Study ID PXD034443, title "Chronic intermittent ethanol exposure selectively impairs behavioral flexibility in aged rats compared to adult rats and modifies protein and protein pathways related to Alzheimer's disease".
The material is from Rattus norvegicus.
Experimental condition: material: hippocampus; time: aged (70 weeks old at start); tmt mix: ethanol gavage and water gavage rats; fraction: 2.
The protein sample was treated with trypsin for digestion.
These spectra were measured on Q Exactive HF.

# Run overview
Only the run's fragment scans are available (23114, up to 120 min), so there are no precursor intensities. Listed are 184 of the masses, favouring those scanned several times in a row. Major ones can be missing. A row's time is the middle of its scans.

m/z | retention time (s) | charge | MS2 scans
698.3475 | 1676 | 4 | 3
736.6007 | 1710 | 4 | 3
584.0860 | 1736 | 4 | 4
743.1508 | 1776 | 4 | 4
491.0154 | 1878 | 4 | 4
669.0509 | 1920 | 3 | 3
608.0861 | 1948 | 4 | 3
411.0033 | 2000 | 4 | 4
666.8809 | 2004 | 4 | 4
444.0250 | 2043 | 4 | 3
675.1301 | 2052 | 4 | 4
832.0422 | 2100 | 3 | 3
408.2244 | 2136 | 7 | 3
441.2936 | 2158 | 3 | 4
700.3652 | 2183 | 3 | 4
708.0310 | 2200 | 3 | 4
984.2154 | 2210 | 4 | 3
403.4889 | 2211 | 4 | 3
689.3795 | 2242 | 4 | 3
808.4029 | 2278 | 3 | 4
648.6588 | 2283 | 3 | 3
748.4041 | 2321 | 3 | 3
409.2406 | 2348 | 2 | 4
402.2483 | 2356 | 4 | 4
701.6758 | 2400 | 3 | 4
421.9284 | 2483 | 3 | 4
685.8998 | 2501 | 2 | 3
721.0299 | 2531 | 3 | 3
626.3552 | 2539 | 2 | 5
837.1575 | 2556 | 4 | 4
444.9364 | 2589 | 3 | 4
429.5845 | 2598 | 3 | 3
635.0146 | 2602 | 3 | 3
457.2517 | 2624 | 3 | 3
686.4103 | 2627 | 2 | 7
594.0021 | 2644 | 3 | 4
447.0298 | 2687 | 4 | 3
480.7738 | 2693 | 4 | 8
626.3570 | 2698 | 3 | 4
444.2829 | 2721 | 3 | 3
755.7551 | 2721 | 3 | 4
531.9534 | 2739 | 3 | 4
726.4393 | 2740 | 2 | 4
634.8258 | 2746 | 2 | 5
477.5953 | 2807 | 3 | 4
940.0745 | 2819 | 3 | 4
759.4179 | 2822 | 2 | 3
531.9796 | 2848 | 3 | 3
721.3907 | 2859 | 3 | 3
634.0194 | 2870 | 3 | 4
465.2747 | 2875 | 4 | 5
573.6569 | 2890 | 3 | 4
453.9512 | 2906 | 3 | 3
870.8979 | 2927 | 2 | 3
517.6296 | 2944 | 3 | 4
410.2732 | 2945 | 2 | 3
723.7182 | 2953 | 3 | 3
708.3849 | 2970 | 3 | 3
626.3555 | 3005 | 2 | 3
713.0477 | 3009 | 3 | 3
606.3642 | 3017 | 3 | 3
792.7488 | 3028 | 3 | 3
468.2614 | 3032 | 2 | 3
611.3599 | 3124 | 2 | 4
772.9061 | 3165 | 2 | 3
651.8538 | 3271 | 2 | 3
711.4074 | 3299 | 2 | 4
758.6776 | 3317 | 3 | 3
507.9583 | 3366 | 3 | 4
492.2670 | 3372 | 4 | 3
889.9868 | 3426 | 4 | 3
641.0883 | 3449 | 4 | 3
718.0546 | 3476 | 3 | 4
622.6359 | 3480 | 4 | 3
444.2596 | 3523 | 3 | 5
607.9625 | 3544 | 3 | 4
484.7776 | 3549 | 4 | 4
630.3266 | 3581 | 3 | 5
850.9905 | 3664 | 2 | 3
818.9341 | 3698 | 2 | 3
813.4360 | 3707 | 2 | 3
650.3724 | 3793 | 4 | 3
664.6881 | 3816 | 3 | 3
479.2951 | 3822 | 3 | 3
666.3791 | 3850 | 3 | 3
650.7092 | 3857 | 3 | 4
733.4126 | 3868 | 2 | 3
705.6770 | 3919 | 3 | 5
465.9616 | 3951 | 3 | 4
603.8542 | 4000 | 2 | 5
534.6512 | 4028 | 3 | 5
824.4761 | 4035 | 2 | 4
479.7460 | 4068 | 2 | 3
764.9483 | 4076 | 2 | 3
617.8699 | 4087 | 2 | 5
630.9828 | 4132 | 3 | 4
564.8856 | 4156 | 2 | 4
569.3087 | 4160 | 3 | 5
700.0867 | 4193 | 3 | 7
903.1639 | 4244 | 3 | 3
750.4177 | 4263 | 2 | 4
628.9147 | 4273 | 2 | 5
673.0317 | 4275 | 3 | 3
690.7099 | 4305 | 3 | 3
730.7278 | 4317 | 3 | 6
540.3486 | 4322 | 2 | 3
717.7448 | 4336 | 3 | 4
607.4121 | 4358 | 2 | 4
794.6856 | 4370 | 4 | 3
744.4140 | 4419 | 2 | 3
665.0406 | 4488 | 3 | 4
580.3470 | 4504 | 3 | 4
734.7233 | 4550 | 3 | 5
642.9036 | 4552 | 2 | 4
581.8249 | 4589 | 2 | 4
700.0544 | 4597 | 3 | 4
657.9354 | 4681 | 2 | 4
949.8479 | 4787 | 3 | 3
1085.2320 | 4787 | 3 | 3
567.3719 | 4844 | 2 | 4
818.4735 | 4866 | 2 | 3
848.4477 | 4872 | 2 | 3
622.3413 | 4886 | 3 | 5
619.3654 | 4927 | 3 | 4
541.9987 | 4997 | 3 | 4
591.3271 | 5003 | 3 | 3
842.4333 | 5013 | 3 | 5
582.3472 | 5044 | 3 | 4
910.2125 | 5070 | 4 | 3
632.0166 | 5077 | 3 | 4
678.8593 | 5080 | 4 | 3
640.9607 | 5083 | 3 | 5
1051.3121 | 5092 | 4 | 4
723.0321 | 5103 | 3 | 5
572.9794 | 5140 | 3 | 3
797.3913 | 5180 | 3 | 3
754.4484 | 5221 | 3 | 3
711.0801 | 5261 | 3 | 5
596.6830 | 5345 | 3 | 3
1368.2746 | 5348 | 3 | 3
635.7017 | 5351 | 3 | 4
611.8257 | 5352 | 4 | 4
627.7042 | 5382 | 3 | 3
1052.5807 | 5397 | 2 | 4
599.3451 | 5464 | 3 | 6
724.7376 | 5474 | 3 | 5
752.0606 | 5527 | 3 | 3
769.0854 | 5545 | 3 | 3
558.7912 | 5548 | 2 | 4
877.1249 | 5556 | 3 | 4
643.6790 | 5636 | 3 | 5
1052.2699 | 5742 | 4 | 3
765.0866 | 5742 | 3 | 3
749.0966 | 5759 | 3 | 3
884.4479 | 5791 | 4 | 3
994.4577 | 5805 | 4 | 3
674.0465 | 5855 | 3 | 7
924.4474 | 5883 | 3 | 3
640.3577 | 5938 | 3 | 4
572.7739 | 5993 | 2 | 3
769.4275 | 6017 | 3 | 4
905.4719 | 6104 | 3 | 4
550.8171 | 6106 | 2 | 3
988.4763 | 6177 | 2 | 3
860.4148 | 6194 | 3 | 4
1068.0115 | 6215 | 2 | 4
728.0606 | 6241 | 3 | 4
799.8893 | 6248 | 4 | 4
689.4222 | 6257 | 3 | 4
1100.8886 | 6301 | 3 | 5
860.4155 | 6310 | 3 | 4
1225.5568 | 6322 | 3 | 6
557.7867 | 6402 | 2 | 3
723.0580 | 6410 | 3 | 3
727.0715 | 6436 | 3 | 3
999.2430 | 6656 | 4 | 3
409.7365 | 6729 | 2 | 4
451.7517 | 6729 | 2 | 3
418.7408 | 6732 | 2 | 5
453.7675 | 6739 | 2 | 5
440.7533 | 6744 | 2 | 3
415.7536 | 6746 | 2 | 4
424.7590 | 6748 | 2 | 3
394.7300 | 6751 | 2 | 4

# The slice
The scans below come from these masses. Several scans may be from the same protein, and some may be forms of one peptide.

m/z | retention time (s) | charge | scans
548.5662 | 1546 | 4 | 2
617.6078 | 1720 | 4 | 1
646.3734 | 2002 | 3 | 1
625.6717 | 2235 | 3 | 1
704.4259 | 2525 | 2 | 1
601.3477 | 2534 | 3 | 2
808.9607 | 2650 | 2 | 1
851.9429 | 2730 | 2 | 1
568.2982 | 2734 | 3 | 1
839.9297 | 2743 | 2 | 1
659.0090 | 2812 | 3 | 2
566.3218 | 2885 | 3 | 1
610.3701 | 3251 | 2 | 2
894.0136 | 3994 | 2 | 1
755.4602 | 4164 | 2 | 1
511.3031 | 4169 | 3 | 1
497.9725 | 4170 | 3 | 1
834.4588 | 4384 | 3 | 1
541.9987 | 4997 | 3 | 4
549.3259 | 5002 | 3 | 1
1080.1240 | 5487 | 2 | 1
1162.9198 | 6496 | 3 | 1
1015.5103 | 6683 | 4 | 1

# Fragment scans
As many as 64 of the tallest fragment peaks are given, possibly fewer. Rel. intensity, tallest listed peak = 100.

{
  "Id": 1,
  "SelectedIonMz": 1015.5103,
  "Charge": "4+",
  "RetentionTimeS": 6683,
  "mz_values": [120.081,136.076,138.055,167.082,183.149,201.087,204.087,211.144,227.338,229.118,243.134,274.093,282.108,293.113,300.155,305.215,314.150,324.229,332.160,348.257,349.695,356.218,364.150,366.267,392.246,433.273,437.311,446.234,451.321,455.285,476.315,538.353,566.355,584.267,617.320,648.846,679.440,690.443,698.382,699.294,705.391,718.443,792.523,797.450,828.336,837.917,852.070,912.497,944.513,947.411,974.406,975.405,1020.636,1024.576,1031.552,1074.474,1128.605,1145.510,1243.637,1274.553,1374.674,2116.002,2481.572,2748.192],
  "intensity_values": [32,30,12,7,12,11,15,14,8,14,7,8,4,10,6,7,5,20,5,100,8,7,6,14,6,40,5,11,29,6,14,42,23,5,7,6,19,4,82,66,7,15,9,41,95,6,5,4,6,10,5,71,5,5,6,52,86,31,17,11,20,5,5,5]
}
Ion assignments: 120.08 (imm. F), 136.08 (imm. Y), 183.15 (internal PL-CO), 201.09 (internal AE), 211.14 (internal PL), 229.12 (internal VE), 243.13 (internal LE), 293.11 (internal EY), 300.16 (internal VAE), 305.22 (tag ion), 314.15 (internal PSF-H2O), 324.23 (internal PLL), 332.16 (internal PSF), 349.70 (y3^2+), 356.22 (internal LLE), 364.15 (internal AEY), 433.27 (b1), 437.31 (internal PLLL), 451.32 (y1), 455.29 (internal EILV), 538.35 (y2), 566.36 (internal PLLLE), 584.27 (b2), 679.44 (internal PLLLEI), 698.38 (y3), 699.29 (b3), 797.45 (y4), 828.34 (b4), 944.51 (y5), 947.41 (a5), 975.41 (b5), 1031.55 (y6), 1074.47 (b6), 1128.61 (y7), 1145.51 (b7), 1243.64 (y8), 1274.55 (b8), 1374.67 (y9)
Peptide: [+304.2071]-QC[+47.9847]DEFVAEYEPLLLEILVEVMDPSFVC[+57.0215]SK[+304.2071] (highly likely)
From: Prosaposin (Psap, P10960)

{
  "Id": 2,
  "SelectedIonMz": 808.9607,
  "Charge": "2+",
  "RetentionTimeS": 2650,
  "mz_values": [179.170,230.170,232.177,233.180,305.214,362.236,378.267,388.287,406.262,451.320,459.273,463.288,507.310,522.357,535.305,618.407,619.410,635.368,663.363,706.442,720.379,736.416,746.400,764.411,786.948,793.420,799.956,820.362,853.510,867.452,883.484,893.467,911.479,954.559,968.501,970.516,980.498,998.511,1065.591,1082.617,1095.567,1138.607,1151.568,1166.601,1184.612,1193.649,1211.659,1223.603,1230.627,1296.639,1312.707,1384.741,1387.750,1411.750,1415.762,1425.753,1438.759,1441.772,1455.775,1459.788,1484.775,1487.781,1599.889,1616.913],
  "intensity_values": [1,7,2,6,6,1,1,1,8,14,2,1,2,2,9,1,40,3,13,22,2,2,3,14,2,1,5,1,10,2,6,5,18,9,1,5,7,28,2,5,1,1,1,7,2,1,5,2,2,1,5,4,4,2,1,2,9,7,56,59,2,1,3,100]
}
Ion assignments: 305.21 (tag ion), 378.27 (a1), 406.26 (b1), 451.32 (y1), 507.31 (a2), 522.36 (y2), 535.31 (b2), 619.41 (y3), 635.37 (a3), 663.36 (b3), 706.44 (y4), 736.42 (a4), 746.40 (b4-H2O), 764.41 (b4), 799.96 (precursor-H2O^2+), 853.51 (y5), 883.48 (a5), 893.47 (b5-H2O), 911.48 (b5), 954.56 (y6), 970.52 (a6), 980.50 (b6-H2O), 998.51 (b6), 1065.59 (y7-NH3), 1082.62 (y7), 1095.57 (b7), 1138.61 (a8), 1166.60 (b8), 1193.65 (y8-H2O), 1211.66 (y8), 1616.91 (precursor)
Peptide: [+304.2071]-TEQTFSPAK[+304.2071] (almost certain)
From: Adducin 1 (Add1, A0A8I6ALT1)

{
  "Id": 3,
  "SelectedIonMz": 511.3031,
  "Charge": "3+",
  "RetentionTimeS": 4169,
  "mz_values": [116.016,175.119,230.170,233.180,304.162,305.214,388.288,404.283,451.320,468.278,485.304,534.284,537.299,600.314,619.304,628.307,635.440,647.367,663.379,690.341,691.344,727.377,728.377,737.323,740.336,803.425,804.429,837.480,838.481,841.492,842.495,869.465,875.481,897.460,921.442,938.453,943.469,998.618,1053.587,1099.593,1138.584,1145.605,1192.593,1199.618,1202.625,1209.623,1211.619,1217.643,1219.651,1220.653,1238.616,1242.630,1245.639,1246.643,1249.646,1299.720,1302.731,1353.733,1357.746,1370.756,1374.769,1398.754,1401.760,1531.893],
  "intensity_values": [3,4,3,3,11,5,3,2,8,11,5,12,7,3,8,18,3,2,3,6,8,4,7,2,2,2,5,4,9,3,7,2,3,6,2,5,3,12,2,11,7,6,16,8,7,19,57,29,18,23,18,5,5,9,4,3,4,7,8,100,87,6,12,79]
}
Ion assignments: no assignments
Peptide: unassigned

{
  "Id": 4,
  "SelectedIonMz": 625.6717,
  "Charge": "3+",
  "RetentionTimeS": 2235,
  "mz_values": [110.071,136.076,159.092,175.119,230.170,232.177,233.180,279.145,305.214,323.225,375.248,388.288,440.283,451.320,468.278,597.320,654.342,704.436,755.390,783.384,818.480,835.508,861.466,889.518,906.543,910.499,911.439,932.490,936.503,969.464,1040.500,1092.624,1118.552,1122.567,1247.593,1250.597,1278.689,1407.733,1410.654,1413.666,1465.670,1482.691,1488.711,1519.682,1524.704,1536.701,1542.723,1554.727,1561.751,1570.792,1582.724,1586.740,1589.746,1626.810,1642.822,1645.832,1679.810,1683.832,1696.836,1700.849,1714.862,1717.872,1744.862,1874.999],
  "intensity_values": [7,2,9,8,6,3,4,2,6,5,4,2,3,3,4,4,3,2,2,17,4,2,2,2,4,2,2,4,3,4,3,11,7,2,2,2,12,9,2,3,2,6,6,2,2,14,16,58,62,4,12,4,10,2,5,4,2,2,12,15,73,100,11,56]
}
Ion assignments: 136.08 (imm. Y), 159.09 (imm. W), 175.12 (y1), 305.21 (tag ion), 440.28 (a1), 468.28 (b1), 597.32 (b2), 654.34 (b3), 704.44 (y3-NH3), 755.39 (a4), 783.38 (b4), 818.48 (y4-NH3), 835.51 (y4), 889.52 (y5-NH3), 906.54 (y5), 969.46 (b5), 1040.50 (b6), 1092.62 (y6), 1278.69 (y8), 1407.73 (y9), 1875.00 (precursor)
Peptide: [+304.2071]-YEGEWANNK[+304.2071]R (almost certain)
From: Junctophilin (Jph1, A6JF93)

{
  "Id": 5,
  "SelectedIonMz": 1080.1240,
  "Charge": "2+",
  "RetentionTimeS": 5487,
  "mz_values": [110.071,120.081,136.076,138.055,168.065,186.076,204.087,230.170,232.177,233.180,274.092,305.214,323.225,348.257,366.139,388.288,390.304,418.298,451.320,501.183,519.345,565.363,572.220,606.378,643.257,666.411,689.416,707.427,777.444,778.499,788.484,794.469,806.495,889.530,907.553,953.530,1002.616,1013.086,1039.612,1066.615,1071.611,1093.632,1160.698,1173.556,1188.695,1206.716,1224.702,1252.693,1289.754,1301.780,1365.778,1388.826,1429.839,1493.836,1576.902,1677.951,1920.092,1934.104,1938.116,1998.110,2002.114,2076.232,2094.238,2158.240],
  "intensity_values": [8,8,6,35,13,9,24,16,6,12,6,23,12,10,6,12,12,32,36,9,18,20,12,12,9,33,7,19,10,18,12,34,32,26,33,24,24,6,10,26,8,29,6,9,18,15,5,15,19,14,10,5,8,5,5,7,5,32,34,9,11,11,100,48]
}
Ion assignments: 305.21 (tag ion), 390.30 (a1), 418.30 (b1), 451.32 (y1), 519.35 (b2), 565.36 (y2), 606.38 (b3), 666.41 (y3), 689.42 (b4-H2O), 707.43 (b4), 777.44 (y10^2+), 778.50 (a5), 788.48 (b5-H2O), 794.47 (y4), 806.50 (b5), 889.53 (b6-CH4SO), 907.55 (y5), 953.53 (b6), 1002.62 (b7-CH4SO), 1066.62 (b7), 1071.61 (precursor-NH3^2+), 1093.63 (y6), 1188.70 (y7-H2O), 1206.72 (y7), 1224.70 (a8), 1252.69 (b8), 1289.75 (y8-CH4SO), 1301.78 (b9-CH4SO), 1365.78 (b9), 1388.83 (y9-CH4SO), 1429.84 (b10-CH4SO), 1493.84 (b10), 1576.90 (y11-CH4SO), 1677.95 (y12-CH4SO)
Peptide: [+304.2071]-LTSTVM[+15.9949]LWLQTNK[+304.2071] (almost certain)
From: F-actin-capping protein subunit beta (Capzb, Q5XI32)

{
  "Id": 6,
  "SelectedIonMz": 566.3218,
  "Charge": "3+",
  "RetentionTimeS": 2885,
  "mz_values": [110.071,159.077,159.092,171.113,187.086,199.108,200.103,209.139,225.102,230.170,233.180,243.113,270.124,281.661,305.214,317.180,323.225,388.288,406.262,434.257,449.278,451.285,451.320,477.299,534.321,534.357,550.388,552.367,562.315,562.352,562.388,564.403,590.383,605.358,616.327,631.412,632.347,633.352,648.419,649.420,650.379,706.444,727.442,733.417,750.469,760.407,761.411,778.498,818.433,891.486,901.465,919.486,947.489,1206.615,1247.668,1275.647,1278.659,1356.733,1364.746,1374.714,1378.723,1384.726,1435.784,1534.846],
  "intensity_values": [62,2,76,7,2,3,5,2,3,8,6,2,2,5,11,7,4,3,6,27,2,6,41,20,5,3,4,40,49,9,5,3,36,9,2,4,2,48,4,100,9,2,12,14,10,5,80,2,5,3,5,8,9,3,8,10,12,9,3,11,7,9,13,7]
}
Ion assignments: 159.09 (imm. W), 171.11 (internal TP-CO), 199.11 (internal TP), 200.10 (internal QA), 305.21 (tag ion), 406.26 (a1), 434.26 (b1), 451.32 (y1), 534.32 (a2), 534.36 (y2-H2O), 552.37 (y2), 562.32 (b2), 605.36 (a3), 616.33 (b3-NH3), 631.41 (y3-H2O), 633.35 (b3), 649.42 (y3), 733.42 (a4), 750.47 (y4), 761.41 (b4), 947.49 (b5)
Peptide: [+304.2071]-EQAQWTPTK[+304.2071] (almost certain)
From: Centrosomal protein 170 (Cep170, A0A0G2K315)

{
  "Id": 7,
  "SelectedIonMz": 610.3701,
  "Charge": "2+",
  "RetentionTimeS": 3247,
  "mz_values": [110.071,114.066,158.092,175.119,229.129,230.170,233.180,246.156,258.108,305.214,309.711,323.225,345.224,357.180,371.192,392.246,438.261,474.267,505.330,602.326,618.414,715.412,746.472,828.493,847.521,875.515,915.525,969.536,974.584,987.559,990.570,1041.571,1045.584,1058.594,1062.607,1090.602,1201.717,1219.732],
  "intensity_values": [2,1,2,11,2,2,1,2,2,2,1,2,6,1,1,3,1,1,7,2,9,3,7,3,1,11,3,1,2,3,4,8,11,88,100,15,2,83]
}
Ion assignments: 158.09 (y1-NH3), 175.12 (y1), 229.13 (y2-NH3), 246.16 (y2), 305.21 (tag ion), 345.22 (y3), 392.25 (b1), 474.27 (y4), 505.33 (b2), 602.33 (y5), 618.41 (b3), 715.41 (y6), 746.47 (b4), 828.49 (y7), 847.52 (a5), 875.52 (b5), 974.58 (b6), 1219.73 (precursor)
Peptide: [+304.2071]-SIIQEVAR (almost certain)
From: Protein disulfide-isomerase TMX3 (Tmx3, M0R402)

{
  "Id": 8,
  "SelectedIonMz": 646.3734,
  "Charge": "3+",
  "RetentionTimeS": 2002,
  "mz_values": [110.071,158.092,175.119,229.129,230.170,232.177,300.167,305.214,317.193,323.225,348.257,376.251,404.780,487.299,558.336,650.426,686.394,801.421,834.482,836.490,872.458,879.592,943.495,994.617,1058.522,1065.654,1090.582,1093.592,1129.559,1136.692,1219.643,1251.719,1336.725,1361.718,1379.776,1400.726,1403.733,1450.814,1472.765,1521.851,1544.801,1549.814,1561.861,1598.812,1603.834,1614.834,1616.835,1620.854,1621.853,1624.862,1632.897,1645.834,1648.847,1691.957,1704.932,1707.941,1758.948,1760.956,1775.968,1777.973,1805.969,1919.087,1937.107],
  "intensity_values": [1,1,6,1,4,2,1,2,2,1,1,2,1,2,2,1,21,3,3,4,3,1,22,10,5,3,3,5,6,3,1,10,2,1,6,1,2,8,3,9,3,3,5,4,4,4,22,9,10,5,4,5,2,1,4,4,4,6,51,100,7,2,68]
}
Ion assignments: 158.09 (y1-NH3), 175.12 (y1), 229.13 (y2-NH3), 300.17 (y3-NH3), 305.21 (tag ion), 317.19 (y3), 348.26 (a1), 376.25 (b1), 404.78 (b2^2+), 487.30 (y5), 558.34 (y6), 686.39 (y7), 801.42 (y8), 872.46 (y9), 879.59 (b3), 943.50 (y10), 994.62 (b4), 1058.52 (y11), 1065.65 (b5), 1129.56 (y12), 1136.69 (b6), 1251.72 (b7), 1379.78 (b8), 1450.81 (b9), 1521.85 (b10), 1561.86 (y13), 1691.96 (b12), 1937.11 (precursor)
Peptide: [+304.2071]-AK[+304.2071]ADAADQAAVAAR (almost certain)
From: Junctophilin (Jph1, A6JF93)

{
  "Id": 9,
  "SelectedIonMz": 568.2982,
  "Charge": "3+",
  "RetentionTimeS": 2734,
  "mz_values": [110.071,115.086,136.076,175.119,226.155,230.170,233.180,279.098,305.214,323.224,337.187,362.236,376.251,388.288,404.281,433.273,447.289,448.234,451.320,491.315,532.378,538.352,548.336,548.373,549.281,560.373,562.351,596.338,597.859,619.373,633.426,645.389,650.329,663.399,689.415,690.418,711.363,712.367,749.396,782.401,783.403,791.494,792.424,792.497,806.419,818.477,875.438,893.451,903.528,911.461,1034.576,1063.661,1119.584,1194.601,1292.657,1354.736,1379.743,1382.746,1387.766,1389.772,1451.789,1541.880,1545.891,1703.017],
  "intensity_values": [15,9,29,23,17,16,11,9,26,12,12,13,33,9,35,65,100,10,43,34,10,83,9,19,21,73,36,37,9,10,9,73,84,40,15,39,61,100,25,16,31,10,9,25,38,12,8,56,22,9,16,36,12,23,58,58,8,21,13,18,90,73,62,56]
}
Ion assignments: 175.12 (y1), 305.21 (tag ion), 404.28 (b1), 448.23 (y3), 491.32 (b2), 549.28 (y4), 562.35 (b3), 645.39 (b4-H2O), 650.33 (y5), 663.40 (b4), 749.40 (y6), 792.42 (b5-H2O), 806.42 (y7), 875.44 (y8-H2O), 893.45 (y8)
Peptide: [+304.2071]-VSATM[+15.9949]SGVTTC[+57.0215]LR (almost certain)
From: Tubulin beta-5 chain (Tubb5, P69897) (or a close relative)

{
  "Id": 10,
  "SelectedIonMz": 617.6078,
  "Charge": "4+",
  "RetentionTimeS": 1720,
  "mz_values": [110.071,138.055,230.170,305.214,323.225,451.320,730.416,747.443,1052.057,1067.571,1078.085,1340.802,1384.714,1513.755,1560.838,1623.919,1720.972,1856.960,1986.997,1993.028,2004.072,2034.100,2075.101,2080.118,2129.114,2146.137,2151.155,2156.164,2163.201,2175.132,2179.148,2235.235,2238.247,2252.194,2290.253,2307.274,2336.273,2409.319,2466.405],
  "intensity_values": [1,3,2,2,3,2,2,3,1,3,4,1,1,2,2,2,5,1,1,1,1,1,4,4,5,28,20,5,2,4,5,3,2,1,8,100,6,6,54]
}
Ion assignments: 305.21 (tag ion), 451.32 (y1), 730.42 (b4-NH3), 747.44 (b4), 1340.80 (y7), 1384.71 (b11), 1513.76 (b12), 1623.92 (y10), 1720.97 (y11)
Peptide: [+304.2071]-NTARPPGEAGEEAK[+304.2071]K[+304.2071] (highly likely)
From: Hdc homolog, cell cycle regulator (Heca, F1M590)

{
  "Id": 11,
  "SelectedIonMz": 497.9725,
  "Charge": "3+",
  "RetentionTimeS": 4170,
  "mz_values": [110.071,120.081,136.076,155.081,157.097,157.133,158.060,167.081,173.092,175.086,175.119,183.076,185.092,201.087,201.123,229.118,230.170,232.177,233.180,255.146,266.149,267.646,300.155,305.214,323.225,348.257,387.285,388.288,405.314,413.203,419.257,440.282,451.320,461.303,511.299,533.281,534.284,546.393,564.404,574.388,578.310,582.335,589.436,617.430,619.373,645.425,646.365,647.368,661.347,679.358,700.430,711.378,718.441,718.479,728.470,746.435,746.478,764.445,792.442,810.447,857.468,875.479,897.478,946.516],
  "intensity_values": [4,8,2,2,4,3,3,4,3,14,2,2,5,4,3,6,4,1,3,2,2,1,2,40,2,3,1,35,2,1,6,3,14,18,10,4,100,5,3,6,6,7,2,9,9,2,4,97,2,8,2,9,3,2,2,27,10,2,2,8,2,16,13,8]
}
Ion assignments: no assignments
Peptide: no confident match

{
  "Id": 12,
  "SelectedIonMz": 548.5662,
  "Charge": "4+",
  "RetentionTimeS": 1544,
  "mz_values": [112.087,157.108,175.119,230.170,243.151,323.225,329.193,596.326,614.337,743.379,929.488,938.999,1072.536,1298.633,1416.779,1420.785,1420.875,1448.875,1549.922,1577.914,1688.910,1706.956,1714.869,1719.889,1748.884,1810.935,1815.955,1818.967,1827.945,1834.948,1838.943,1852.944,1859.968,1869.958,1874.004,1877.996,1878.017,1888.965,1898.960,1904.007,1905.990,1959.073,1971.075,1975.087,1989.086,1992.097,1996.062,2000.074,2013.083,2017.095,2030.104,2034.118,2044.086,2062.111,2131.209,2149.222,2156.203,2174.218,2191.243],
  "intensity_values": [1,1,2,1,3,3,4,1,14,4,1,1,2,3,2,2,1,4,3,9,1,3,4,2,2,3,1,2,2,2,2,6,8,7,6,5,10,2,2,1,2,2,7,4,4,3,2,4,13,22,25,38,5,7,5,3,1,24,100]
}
Ion assignments: 112.09 (imm. R-NH3), 157.11 (y1-H2O), 175.12 (y1), 243.15 (y4^2+), 329.19 (y3), 596.33 (y5-H2O), 614.34 (y5), 743.38 (y6), 1072.54 (y9), 1298.63 (y11), 1420.88 (a7), 1448.88 (b7), 1549.92 (a8), 1577.91 (b8), 1706.96 (b9), 2191.24 (precursor)
Peptide: [+304.2071]-K[+304.2071]RPESLEEERPGR (almost certain)
From: RNA binding motif protein 12B (Rbm12b, D3ZM54)

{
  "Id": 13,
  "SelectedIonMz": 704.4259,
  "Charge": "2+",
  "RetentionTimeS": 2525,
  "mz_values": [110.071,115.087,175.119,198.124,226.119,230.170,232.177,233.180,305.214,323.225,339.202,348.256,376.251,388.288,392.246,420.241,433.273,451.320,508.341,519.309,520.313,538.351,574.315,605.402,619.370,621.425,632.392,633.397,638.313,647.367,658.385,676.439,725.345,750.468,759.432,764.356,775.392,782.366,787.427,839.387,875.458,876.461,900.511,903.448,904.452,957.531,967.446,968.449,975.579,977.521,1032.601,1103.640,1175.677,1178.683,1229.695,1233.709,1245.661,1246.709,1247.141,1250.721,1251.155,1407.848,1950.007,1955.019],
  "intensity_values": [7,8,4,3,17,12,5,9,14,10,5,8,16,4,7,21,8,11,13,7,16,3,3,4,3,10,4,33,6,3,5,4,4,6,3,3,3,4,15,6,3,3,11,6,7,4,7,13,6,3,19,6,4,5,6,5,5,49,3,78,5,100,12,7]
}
Ion assignments: 305.21 (tag ion), 348.26 (a1), 376.25 (b1), 433.27 (b2), 451.32 (y1), 508.34 (y2), 621.43 (y3), 658.39 (b4), 750.47 (y4), 759.43 (a5), 787.43 (b5), 900.51 (b6), 957.53 (b7), 975.58 (y6), 1032.60 (y7), 1407.85 (precursor)
Peptide: [+304.2071]-AGPQELGK[+304.2071] (almost certain)
From: DNA repair protein XRCC1 (Xrcc1, Q9ESZ0)

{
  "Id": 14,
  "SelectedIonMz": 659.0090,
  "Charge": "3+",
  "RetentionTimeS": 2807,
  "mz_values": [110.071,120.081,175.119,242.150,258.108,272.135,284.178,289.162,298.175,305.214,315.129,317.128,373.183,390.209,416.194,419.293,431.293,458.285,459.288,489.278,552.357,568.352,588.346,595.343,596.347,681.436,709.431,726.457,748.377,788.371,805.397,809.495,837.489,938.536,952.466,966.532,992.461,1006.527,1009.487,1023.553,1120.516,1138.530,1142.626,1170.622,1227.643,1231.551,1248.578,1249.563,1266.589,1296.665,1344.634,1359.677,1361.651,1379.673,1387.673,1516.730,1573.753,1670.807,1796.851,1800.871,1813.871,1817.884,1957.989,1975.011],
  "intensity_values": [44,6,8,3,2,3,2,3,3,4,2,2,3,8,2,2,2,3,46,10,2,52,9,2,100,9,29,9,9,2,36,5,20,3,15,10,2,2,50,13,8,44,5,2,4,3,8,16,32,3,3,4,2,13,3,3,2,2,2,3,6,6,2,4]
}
Ion assignments: 110.07 (imm. H), 120.08 (imm. F), 175.12 (y1), 242.15 (internal LQ), 258.11 (internal QE), 272.14 (y2-NH3), 289.16 (y2), 305.21 (tag ion), 315.13 (internal QEG), 317.13 (internal GC[+57.0215]V), 373.18 (y3-NH3), 390.21 (y3), 416.19 (internal GC[+57.0215]VV), 431.29 (a2), 459.29 (b2), 489.28 (y4), 568.35 (a3), 588.35 (y5), 596.35 (b3), 681.44 (a4), 709.43 (b4), 748.38 (y6), 788.37 (y7-NH3), 805.40 (y7), 809.50 (a5), 837.49 (b5), 938.54 (a6), 952.47 (y8), 966.53 (b6), 992.46 (y9-NH3), 1006.53 (b7-NH3), 1009.49 (y9), 1023.55 (b7), 1120.52 (y10-H2O), 1138.53 (y10), 1142.63 (a8), 1170.62 (b8), 1227.64 (b9), 1248.58 (y11-H2O), 1249.56 (y11-NH3), 1266.59 (y11), 1359.68 (a10), 1361.65 (y12-H2O), 1379.67 (y12), 1387.67 (b10), 1516.73 (y13), 1573.75 (y14), 1975.01 (precursor)
Peptide: [+304.2071]-PGHLQEGFGC[+57.0215]VVTNR (almost certain)
From: SERPINE1 mRNA-binding protein 1 (Serbp1, Q6AXS5)

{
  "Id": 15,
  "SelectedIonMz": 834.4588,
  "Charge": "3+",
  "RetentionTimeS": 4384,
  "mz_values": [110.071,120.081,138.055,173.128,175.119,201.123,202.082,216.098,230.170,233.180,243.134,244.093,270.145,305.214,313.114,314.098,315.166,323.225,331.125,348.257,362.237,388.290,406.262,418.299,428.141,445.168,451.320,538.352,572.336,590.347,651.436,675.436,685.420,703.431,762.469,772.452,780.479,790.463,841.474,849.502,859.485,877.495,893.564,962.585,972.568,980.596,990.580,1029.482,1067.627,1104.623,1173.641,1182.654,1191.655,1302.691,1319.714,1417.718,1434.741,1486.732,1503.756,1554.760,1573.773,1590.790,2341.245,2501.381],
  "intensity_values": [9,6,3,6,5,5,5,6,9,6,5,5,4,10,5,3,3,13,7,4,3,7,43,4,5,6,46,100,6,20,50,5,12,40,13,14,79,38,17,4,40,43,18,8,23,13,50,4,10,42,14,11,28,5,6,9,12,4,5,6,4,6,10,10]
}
Ion assignments: 173.13 (internal SL-CO), 201.12 (internal SL), 202.08 (internal NS), 216.10 (internal SQ), 243.13 (internal IE), 244.09 (internal QD), 305.21 (tag ion), 313.11 (internal SQD-H2O), 315.17 (internal SLN), 331.13 (internal SQD), 406.26 (b1), 445.17 (internal NSQD), 451.32 (y1), 538.35 (y2), 572.34 (b3-H2O), 590.35 (b3), 651.44 (y3), 675.44 (a4), 685.42 (b4-H2O), 703.43 (b4), 762.47 (y4-H2O), 772.45 (b5-H2O), 780.48 (y4), 790.46 (b5), 849.50 (a6), 859.49 (b6-H2O), 877.50 (b6), 893.56 (y5), 962.59 (y6-H2O), 972.57 (b7-H2O), 980.60 (y6), 990.58 (b7), 1067.63 (y7), 1104.62 (b8), 1173.64 (b9-H2O), 1182.65 (y8), 1191.66 (b9), 1302.69 (b10-NH3), 1319.71 (b10), 1417.72 (b11-NH3), 1434.74 (b11), 1503.76 (b12-H2O), 1590.79 (b13-H2O)
Peptide: [+304.2071]-TPSLSSLNSQDSSIEISK[+304.2071] (almost certain)
From: Kinase D-interacting substrate of 220 kDa (Kidins220, Q9EQG6)

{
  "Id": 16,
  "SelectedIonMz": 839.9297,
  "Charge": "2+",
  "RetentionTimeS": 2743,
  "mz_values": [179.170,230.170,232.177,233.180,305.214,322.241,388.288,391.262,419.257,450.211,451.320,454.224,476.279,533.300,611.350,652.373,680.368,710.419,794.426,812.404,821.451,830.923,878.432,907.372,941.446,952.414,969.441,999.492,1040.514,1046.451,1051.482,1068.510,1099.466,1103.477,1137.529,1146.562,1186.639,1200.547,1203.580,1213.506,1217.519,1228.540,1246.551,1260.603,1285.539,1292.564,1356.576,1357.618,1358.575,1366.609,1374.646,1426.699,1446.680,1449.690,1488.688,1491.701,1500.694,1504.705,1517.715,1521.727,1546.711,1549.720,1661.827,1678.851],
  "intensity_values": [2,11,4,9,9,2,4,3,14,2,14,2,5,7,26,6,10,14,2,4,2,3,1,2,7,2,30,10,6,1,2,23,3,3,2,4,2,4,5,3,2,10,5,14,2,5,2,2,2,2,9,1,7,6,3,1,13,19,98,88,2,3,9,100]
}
Ion assignments: 305.21 (tag ion), 391.26 (a1), 419.26 (b1), 451.32 (y1), 476.28 (b2), 533.30 (b3), 611.35 (y2), 652.37 (a4), 680.37 (b4), 710.42 (y3), 821.45 (y4-H2O), 830.92 (precursor-H2O^2+), 941.45 (a6), 952.41 (b6-NH3), 969.44 (b6), 999.49 (y5), 1040.51 (a7), 1051.48 (b7-NH3), 1068.51 (b7), 1146.56 (y6), 1200.55 (a8), 1203.58 (y7), 1228.54 (b8), 1260.60 (y8), 1678.85 (precursor)
Peptide: [+304.2071]-NGGFC[+57.0215]EVC[+57.0215]K[+304.2071] (almost certain)
From: Prosaposin (Psap, P10960)

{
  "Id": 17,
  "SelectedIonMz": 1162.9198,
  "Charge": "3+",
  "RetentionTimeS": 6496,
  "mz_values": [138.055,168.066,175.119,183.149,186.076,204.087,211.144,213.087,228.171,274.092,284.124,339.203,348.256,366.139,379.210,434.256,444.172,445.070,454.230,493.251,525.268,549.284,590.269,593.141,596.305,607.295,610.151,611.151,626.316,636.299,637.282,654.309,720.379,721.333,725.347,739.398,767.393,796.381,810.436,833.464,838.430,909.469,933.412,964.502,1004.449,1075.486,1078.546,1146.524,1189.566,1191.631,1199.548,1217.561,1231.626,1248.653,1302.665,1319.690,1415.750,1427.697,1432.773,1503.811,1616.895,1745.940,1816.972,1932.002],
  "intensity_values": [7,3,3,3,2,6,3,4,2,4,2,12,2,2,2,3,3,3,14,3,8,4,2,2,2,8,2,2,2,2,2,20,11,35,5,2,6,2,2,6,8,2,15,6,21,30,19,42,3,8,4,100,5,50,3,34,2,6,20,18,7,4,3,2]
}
Ion assignments: 175.12 (y1), 183.15 (internal PL-CO), 211.14 (internal PL), 213.09 (internal DP), 284.12 (internal PDA), 339.20 (internal PLQ), 379.21 (y3), 434.26 (b1), 444.17 (internal QDAE), 454.23 (internal PLQD), 493.25 (y4), 525.27 (internal PLQDA), 549.28 (b2), 590.27 (y5-NH3), 607.30 (y5), 654.31 (internal PLQDAE), 720.38 (y6), 721.33 (b4), 833.46 (y7), 933.41 (b6), 964.50 (y8), 1004.45 (b7), 1075.49 (b8), 1078.55 (y9), 1146.52 (b9), 1189.57 (a10), 1191.63 (y10), 1199.55 (b10-H2O), 1217.56 (b10), 1231.63 (y11-NH3), 1248.65 (y11), 1302.67 (y12-NH3), 1319.69 (y12), 1415.75 (y13-NH3), 1427.70 (b12), 1432.77 (y13), 1503.81 (y14), 1616.90 (y15), 1745.94 (y16), 1816.97 (y17), 1932.00 (y18)
Peptide: [+304.2071]-EDGDPDAAAAPLQDAELALAGINMLLNNGFR (almost certain)
From: Tetratricopeptide repeat domain 39C (Ttc39c, A0A0G2JXC8)

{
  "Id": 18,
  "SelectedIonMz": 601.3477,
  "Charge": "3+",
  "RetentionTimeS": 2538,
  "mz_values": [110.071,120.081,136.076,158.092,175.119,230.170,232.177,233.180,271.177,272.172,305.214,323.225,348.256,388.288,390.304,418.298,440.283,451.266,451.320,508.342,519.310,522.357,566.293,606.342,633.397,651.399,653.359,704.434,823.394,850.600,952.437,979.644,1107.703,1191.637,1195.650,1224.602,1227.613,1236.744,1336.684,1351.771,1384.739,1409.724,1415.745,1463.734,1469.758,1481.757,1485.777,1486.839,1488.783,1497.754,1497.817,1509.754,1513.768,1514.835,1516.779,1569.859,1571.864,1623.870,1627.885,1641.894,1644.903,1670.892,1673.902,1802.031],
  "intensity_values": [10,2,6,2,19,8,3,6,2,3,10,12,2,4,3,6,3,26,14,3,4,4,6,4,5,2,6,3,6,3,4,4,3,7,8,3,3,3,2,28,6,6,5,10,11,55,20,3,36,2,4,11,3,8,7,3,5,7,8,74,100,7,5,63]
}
Ion assignments: 136.08 (imm. Y), 158.09 (y1-NH3), 175.12 (y1), 271.18 (y2-NH3), 305.21 (tag ion), 390.30 (a1), 418.30 (b1), 451.27 (y3), 566.29 (y4), 823.39 (y6), 850.60 (b2), 952.44 (y7), 979.64 (b3), 1107.70 (b4), 1236.74 (b5), 1351.77 (b6), 1384.74 (y8), 1486.84 (a7), 1497.82 (b7-NH3), 1514.84 (b7), 1802.03 (precursor)
Peptide: [+304.2071]-IK[+304.2071]EQEDYIR (almost certain)
From: Centrosomal protein 170 (Cep170, A0A0G2K315)

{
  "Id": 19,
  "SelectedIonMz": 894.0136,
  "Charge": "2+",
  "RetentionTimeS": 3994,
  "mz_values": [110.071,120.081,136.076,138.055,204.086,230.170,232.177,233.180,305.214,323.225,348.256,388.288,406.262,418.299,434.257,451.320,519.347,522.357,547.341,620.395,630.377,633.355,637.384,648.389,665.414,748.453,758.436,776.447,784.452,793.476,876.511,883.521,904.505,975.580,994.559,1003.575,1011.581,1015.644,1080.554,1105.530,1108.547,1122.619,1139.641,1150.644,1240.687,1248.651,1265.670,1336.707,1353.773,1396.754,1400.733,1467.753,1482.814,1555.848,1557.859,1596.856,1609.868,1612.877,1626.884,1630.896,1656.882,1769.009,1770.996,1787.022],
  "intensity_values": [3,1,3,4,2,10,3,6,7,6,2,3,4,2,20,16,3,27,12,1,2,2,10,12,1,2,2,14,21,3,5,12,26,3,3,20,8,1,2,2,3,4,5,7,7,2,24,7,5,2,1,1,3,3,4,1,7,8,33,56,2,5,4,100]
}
Ion assignments: 120.08 (imm. F), 305.21 (tag ion), 406.26 (a1), 434.26 (b1), 451.32 (y1), 519.35 (a2), 522.36 (y2), 547.34 (b2), 620.40 (a3), 630.38 (b3-H2O), 637.38 (y3), 648.39 (b3), 748.45 (a4), 758.44 (b4-H2O), 776.45 (b4), 784.45 (y4), 876.51 (a5), 883.52 (y5), 904.51 (b5), 975.58 (a6), 994.56 (y6-NH3), 1003.58 (b6), 1011.58 (y6), 1122.62 (y7-NH3), 1139.64 (y7), 1150.64 (b7), 1240.69 (y8), 1248.65 (b8-NH3), 1265.67 (b8), 1336.71 (b9), 1353.77 (y9), 1787.02 (precursor)
Peptide: [+304.2071]-ELTQQVFDAK[+304.2071] (almost certain)
From: Tubulin beta-5 chain (Tubb5, P69897)

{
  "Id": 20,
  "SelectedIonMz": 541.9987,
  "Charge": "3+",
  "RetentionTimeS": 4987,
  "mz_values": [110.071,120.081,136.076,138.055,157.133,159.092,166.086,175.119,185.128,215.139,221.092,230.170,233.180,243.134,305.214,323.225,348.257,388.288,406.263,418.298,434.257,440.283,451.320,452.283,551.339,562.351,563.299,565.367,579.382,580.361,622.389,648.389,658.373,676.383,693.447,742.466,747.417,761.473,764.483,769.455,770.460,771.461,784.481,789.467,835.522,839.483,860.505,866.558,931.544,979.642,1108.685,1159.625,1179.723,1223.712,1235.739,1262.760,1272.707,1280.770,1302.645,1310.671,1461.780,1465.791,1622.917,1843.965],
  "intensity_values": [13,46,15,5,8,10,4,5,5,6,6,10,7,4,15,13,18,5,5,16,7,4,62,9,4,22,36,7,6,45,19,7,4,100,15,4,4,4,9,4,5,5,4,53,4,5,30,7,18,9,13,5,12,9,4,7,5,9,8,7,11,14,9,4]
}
Ion assignments: 157.13 (internal LA-CO), 185.13 (internal LA), 215.14 (internal EI-CO), 243.13 (internal EI), 305.21 (tag ion), 406.26 (a1), 434.26 (b1), 451.32 (y1), 562.35 (y2-H2O), 563.30 (b2), 580.36 (y2), 648.39 (a3), 658.37 (b3-H2O), 676.38 (b3), 693.45 (y3), 761.47 (a4), 764.48 (y4), 771.46 (b4-H2O), 789.47 (b4), 835.52 (y5), 860.51 (b5), 931.54 (b6)
Peptide: [+304.2071]-EEILAALEK[+304.2071] (almost certain)
From: Prosaposin (Psap, P10960)

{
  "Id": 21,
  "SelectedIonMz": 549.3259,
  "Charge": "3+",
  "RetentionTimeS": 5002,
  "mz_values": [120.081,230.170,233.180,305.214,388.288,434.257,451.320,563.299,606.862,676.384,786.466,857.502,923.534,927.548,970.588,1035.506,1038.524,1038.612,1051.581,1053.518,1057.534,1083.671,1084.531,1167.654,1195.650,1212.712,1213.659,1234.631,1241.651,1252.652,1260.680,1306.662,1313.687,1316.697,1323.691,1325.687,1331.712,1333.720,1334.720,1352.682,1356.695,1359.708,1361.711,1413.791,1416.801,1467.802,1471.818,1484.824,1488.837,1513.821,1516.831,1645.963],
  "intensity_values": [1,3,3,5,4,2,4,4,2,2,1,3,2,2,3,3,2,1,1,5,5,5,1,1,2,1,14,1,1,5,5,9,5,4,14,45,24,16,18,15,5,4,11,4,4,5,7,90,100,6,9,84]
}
Ion assignments: 305.21 (tag ion), 434.26 (b1), 451.32 (y1), 563.30 (b2), 606.86 (y8^2+), 676.38 (b3), 786.47 (y4), 857.50 (y5), 970.59 (y6), 1083.67 (y7), 1167.65 (a8), 1195.65 (b8), 1212.71 (y8), 1645.96 (precursor)
Peptide: [+304.2071]-EEILAALEK[+304.2071] + a sodium ion in place of a proton (+21.982 Da) (site open) (about even)
From: Prosaposin (Psap, P10960), if the peptide is right

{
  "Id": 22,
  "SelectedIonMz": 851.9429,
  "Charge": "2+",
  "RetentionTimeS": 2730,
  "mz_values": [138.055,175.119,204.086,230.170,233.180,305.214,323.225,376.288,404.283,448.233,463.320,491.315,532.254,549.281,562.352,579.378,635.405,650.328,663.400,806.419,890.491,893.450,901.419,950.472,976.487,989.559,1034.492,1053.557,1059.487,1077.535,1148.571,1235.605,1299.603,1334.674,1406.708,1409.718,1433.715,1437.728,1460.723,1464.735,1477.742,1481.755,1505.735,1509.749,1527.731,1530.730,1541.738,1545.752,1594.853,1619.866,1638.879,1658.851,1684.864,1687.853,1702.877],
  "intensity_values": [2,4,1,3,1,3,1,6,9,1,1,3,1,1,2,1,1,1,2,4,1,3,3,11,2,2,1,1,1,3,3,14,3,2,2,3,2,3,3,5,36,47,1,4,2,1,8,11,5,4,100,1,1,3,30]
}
Same neutral mass as scan 9, at another charge and at about the same time. Recurring here: that scan's b3, b4, y1, y3, y4, y5, y7 and y8.
Ion assignments: 175.12 (y1), 305.21 (tag ion), 376.29 (a1), 404.28 (b1), 448.23 (y3), 463.32 (a2), 491.32 (b2), 532.25 (y4-NH3), 549.28 (y4), 562.35 (b3), 635.41 (a4), 650.33 (y5), 663.40 (b4), 806.42 (y7), 890.49 (b7-CH4SO), 893.45 (y8), 976.49 (y9-CH4SO), 989.56 (b8-CH4SO), 1053.56 (b8), 1077.54 (y10-CH4SO), 1148.57 (y11-CH4SO), 1235.61 (y12-CH4SO), 1299.60 (y12), 1702.88 (precursor)
Peptide: [+304.2071]-VSATM[+15.9949]SGVTTC[+57.0215]LR (highly likely)
From: Tubulin beta-5 chain (Tubb5, P69897) (or a close relative)

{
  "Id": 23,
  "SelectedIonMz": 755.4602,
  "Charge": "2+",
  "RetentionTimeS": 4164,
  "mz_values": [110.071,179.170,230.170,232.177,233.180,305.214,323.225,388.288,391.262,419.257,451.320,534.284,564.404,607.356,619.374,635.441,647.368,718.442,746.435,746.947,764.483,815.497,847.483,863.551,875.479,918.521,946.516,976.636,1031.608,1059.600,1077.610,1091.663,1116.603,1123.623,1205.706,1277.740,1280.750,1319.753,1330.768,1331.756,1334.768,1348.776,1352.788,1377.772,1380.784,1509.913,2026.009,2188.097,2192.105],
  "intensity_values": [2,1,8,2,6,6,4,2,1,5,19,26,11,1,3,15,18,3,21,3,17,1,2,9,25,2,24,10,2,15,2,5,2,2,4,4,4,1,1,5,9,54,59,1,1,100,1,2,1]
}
Ion assignments: 305.21 (tag ion), 391.26 (a1), 419.26 (b1), 451.32 (y1), 534.28 (b2), 564.40 (y2), 619.37 (a3), 635.44 (y3), 647.37 (b3), 718.44 (a4), 746.44 (b4), 746.95 (precursor-NH3^2+), 764.48 (y4), 847.48 (a5), 863.55 (y5), 875.48 (b5), 918.52 (a6), 946.52 (b6), 976.64 (y6), 1031.61 (a7), 1059.60 (b7), 1091.66 (y7), 1509.91 (precursor)
Peptide: [+304.2071]-NDLVEALK[+304.2071] (almost certain)
From: F-actin-capping protein subunit beta (Capzb, Q5XI32)

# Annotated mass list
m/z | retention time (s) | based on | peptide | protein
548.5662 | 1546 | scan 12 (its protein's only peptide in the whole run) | [+304.2071]-K[+304.2071]RPESLEEERPGR | Rbm12b (rests on one peptide)
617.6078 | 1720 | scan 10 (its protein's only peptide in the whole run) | [+304.2071]-NTARPPGEAGEEAK[+304.2071]K[+304.2071] | Heca (rests on one peptide)
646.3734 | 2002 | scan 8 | [+304.2071]-AK[+304.2071]ADAADQAAVAAR | Jph1
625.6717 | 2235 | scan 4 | [+304.2071]-YEGEWANNK[+304.2071]R | Jph1
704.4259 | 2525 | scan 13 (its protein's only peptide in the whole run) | [+304.2071]-AGPQELGK[+304.2071] | Xrcc1 (rests on one peptide)
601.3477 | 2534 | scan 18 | [+304.2071]-IK[+304.2071]EQEDYIR | Cep170
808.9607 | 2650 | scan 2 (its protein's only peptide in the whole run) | [+304.2071]-TEQTFSPAK[+304.2071] | Add1 (rests on one peptide)
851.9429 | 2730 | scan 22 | [+304.2071]-VSATM[+15.9949]SGVTTC[+57.0215]LR | Tubb5 (or a close relative)
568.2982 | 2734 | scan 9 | [+304.2071]-VSATM[+15.9949]SGVTTC[+57.0215]LR | Tubb5 (or a close relative)
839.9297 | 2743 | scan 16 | [+304.2071]-NGGFC[+57.0215]EVC[+57.0215]K[+304.2071] | Psap
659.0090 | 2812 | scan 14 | [+304.2071]-PGHLQEGFGC[+57.0215]VVTNR | Serbp1
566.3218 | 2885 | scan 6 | [+304.2071]-EQAQWTPTK[+304.2071] | Cep170
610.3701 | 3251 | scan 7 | [+304.2071]-SIIQEVAR | Tmx3
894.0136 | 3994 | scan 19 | [+304.2071]-ELTQQVFDAK[+304.2071] | Tubb5
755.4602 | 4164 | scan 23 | [+304.2071]-NDLVEALK[+304.2071] | Capzb
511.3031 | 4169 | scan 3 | unlabelled | -
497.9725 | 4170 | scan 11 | unlabelled | -
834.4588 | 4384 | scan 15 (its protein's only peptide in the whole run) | [+304.2071]-TPSLSSLNSQDSSIEISK[+304.2071] | Kidins220 (rests on one peptide)
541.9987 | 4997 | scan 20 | [+304.2071]-EEILAALEK[+304.2071] | Psap
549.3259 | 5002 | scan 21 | [+304.2071]-EEILAALEK[+304.2071] + a sodium ion in place of a proton (+21.982 Da) (site open) (only a guess) | Psap, if the peptide is right
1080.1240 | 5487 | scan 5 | [+304.2071]-LTSTVM[+15.9949]LWLQTNK[+304.2071] | Capzb
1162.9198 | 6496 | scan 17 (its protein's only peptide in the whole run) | [+304.2071]-EDGDPDAAAAPLQDAELALAGINMLLNNGFR | Ttc39c (rests on one peptide)
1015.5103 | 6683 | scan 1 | [+304.2071]-QC[+47.9847]DEFVAEYEPLLLEILVEVMDPSFVC[+57.0215]SK[+304.2071] | Psap

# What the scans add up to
- Scans 1, 16 and 20: 3 peptides of Prosaposin (Psap, P10960). These scans cover residues 435-443, 460-468 and 480-508 of its 554 residues. Scan 21 may belong here too.
- Scans 4 and 8: 2 peptides of Junctophilin (Jph1, A6JF93). These scans cover residues 304-313 and 386-399 of its 660 residues.
- Scans 5 and 23: 2 peptides of F-actin-capping protein subunit beta (Capzb, Q5XI32). These scans cover residues 169-181 and 260-267 of its 272 residues.
- Scans 6 and 18: 2 peptides of Centrosomal protein 170 (Cep170, A0A0G2K315). These scans cover residues 809-817 and 1337-1345 of its 1650 residues.
- Scans 9, 19 and 22: 2 peptides of Tubulin beta-5 chain (Tubb5, P69897). These scans cover residues 229-241 and 288-297 of its 444 residues. 1 of the peptides could also come from a close relative.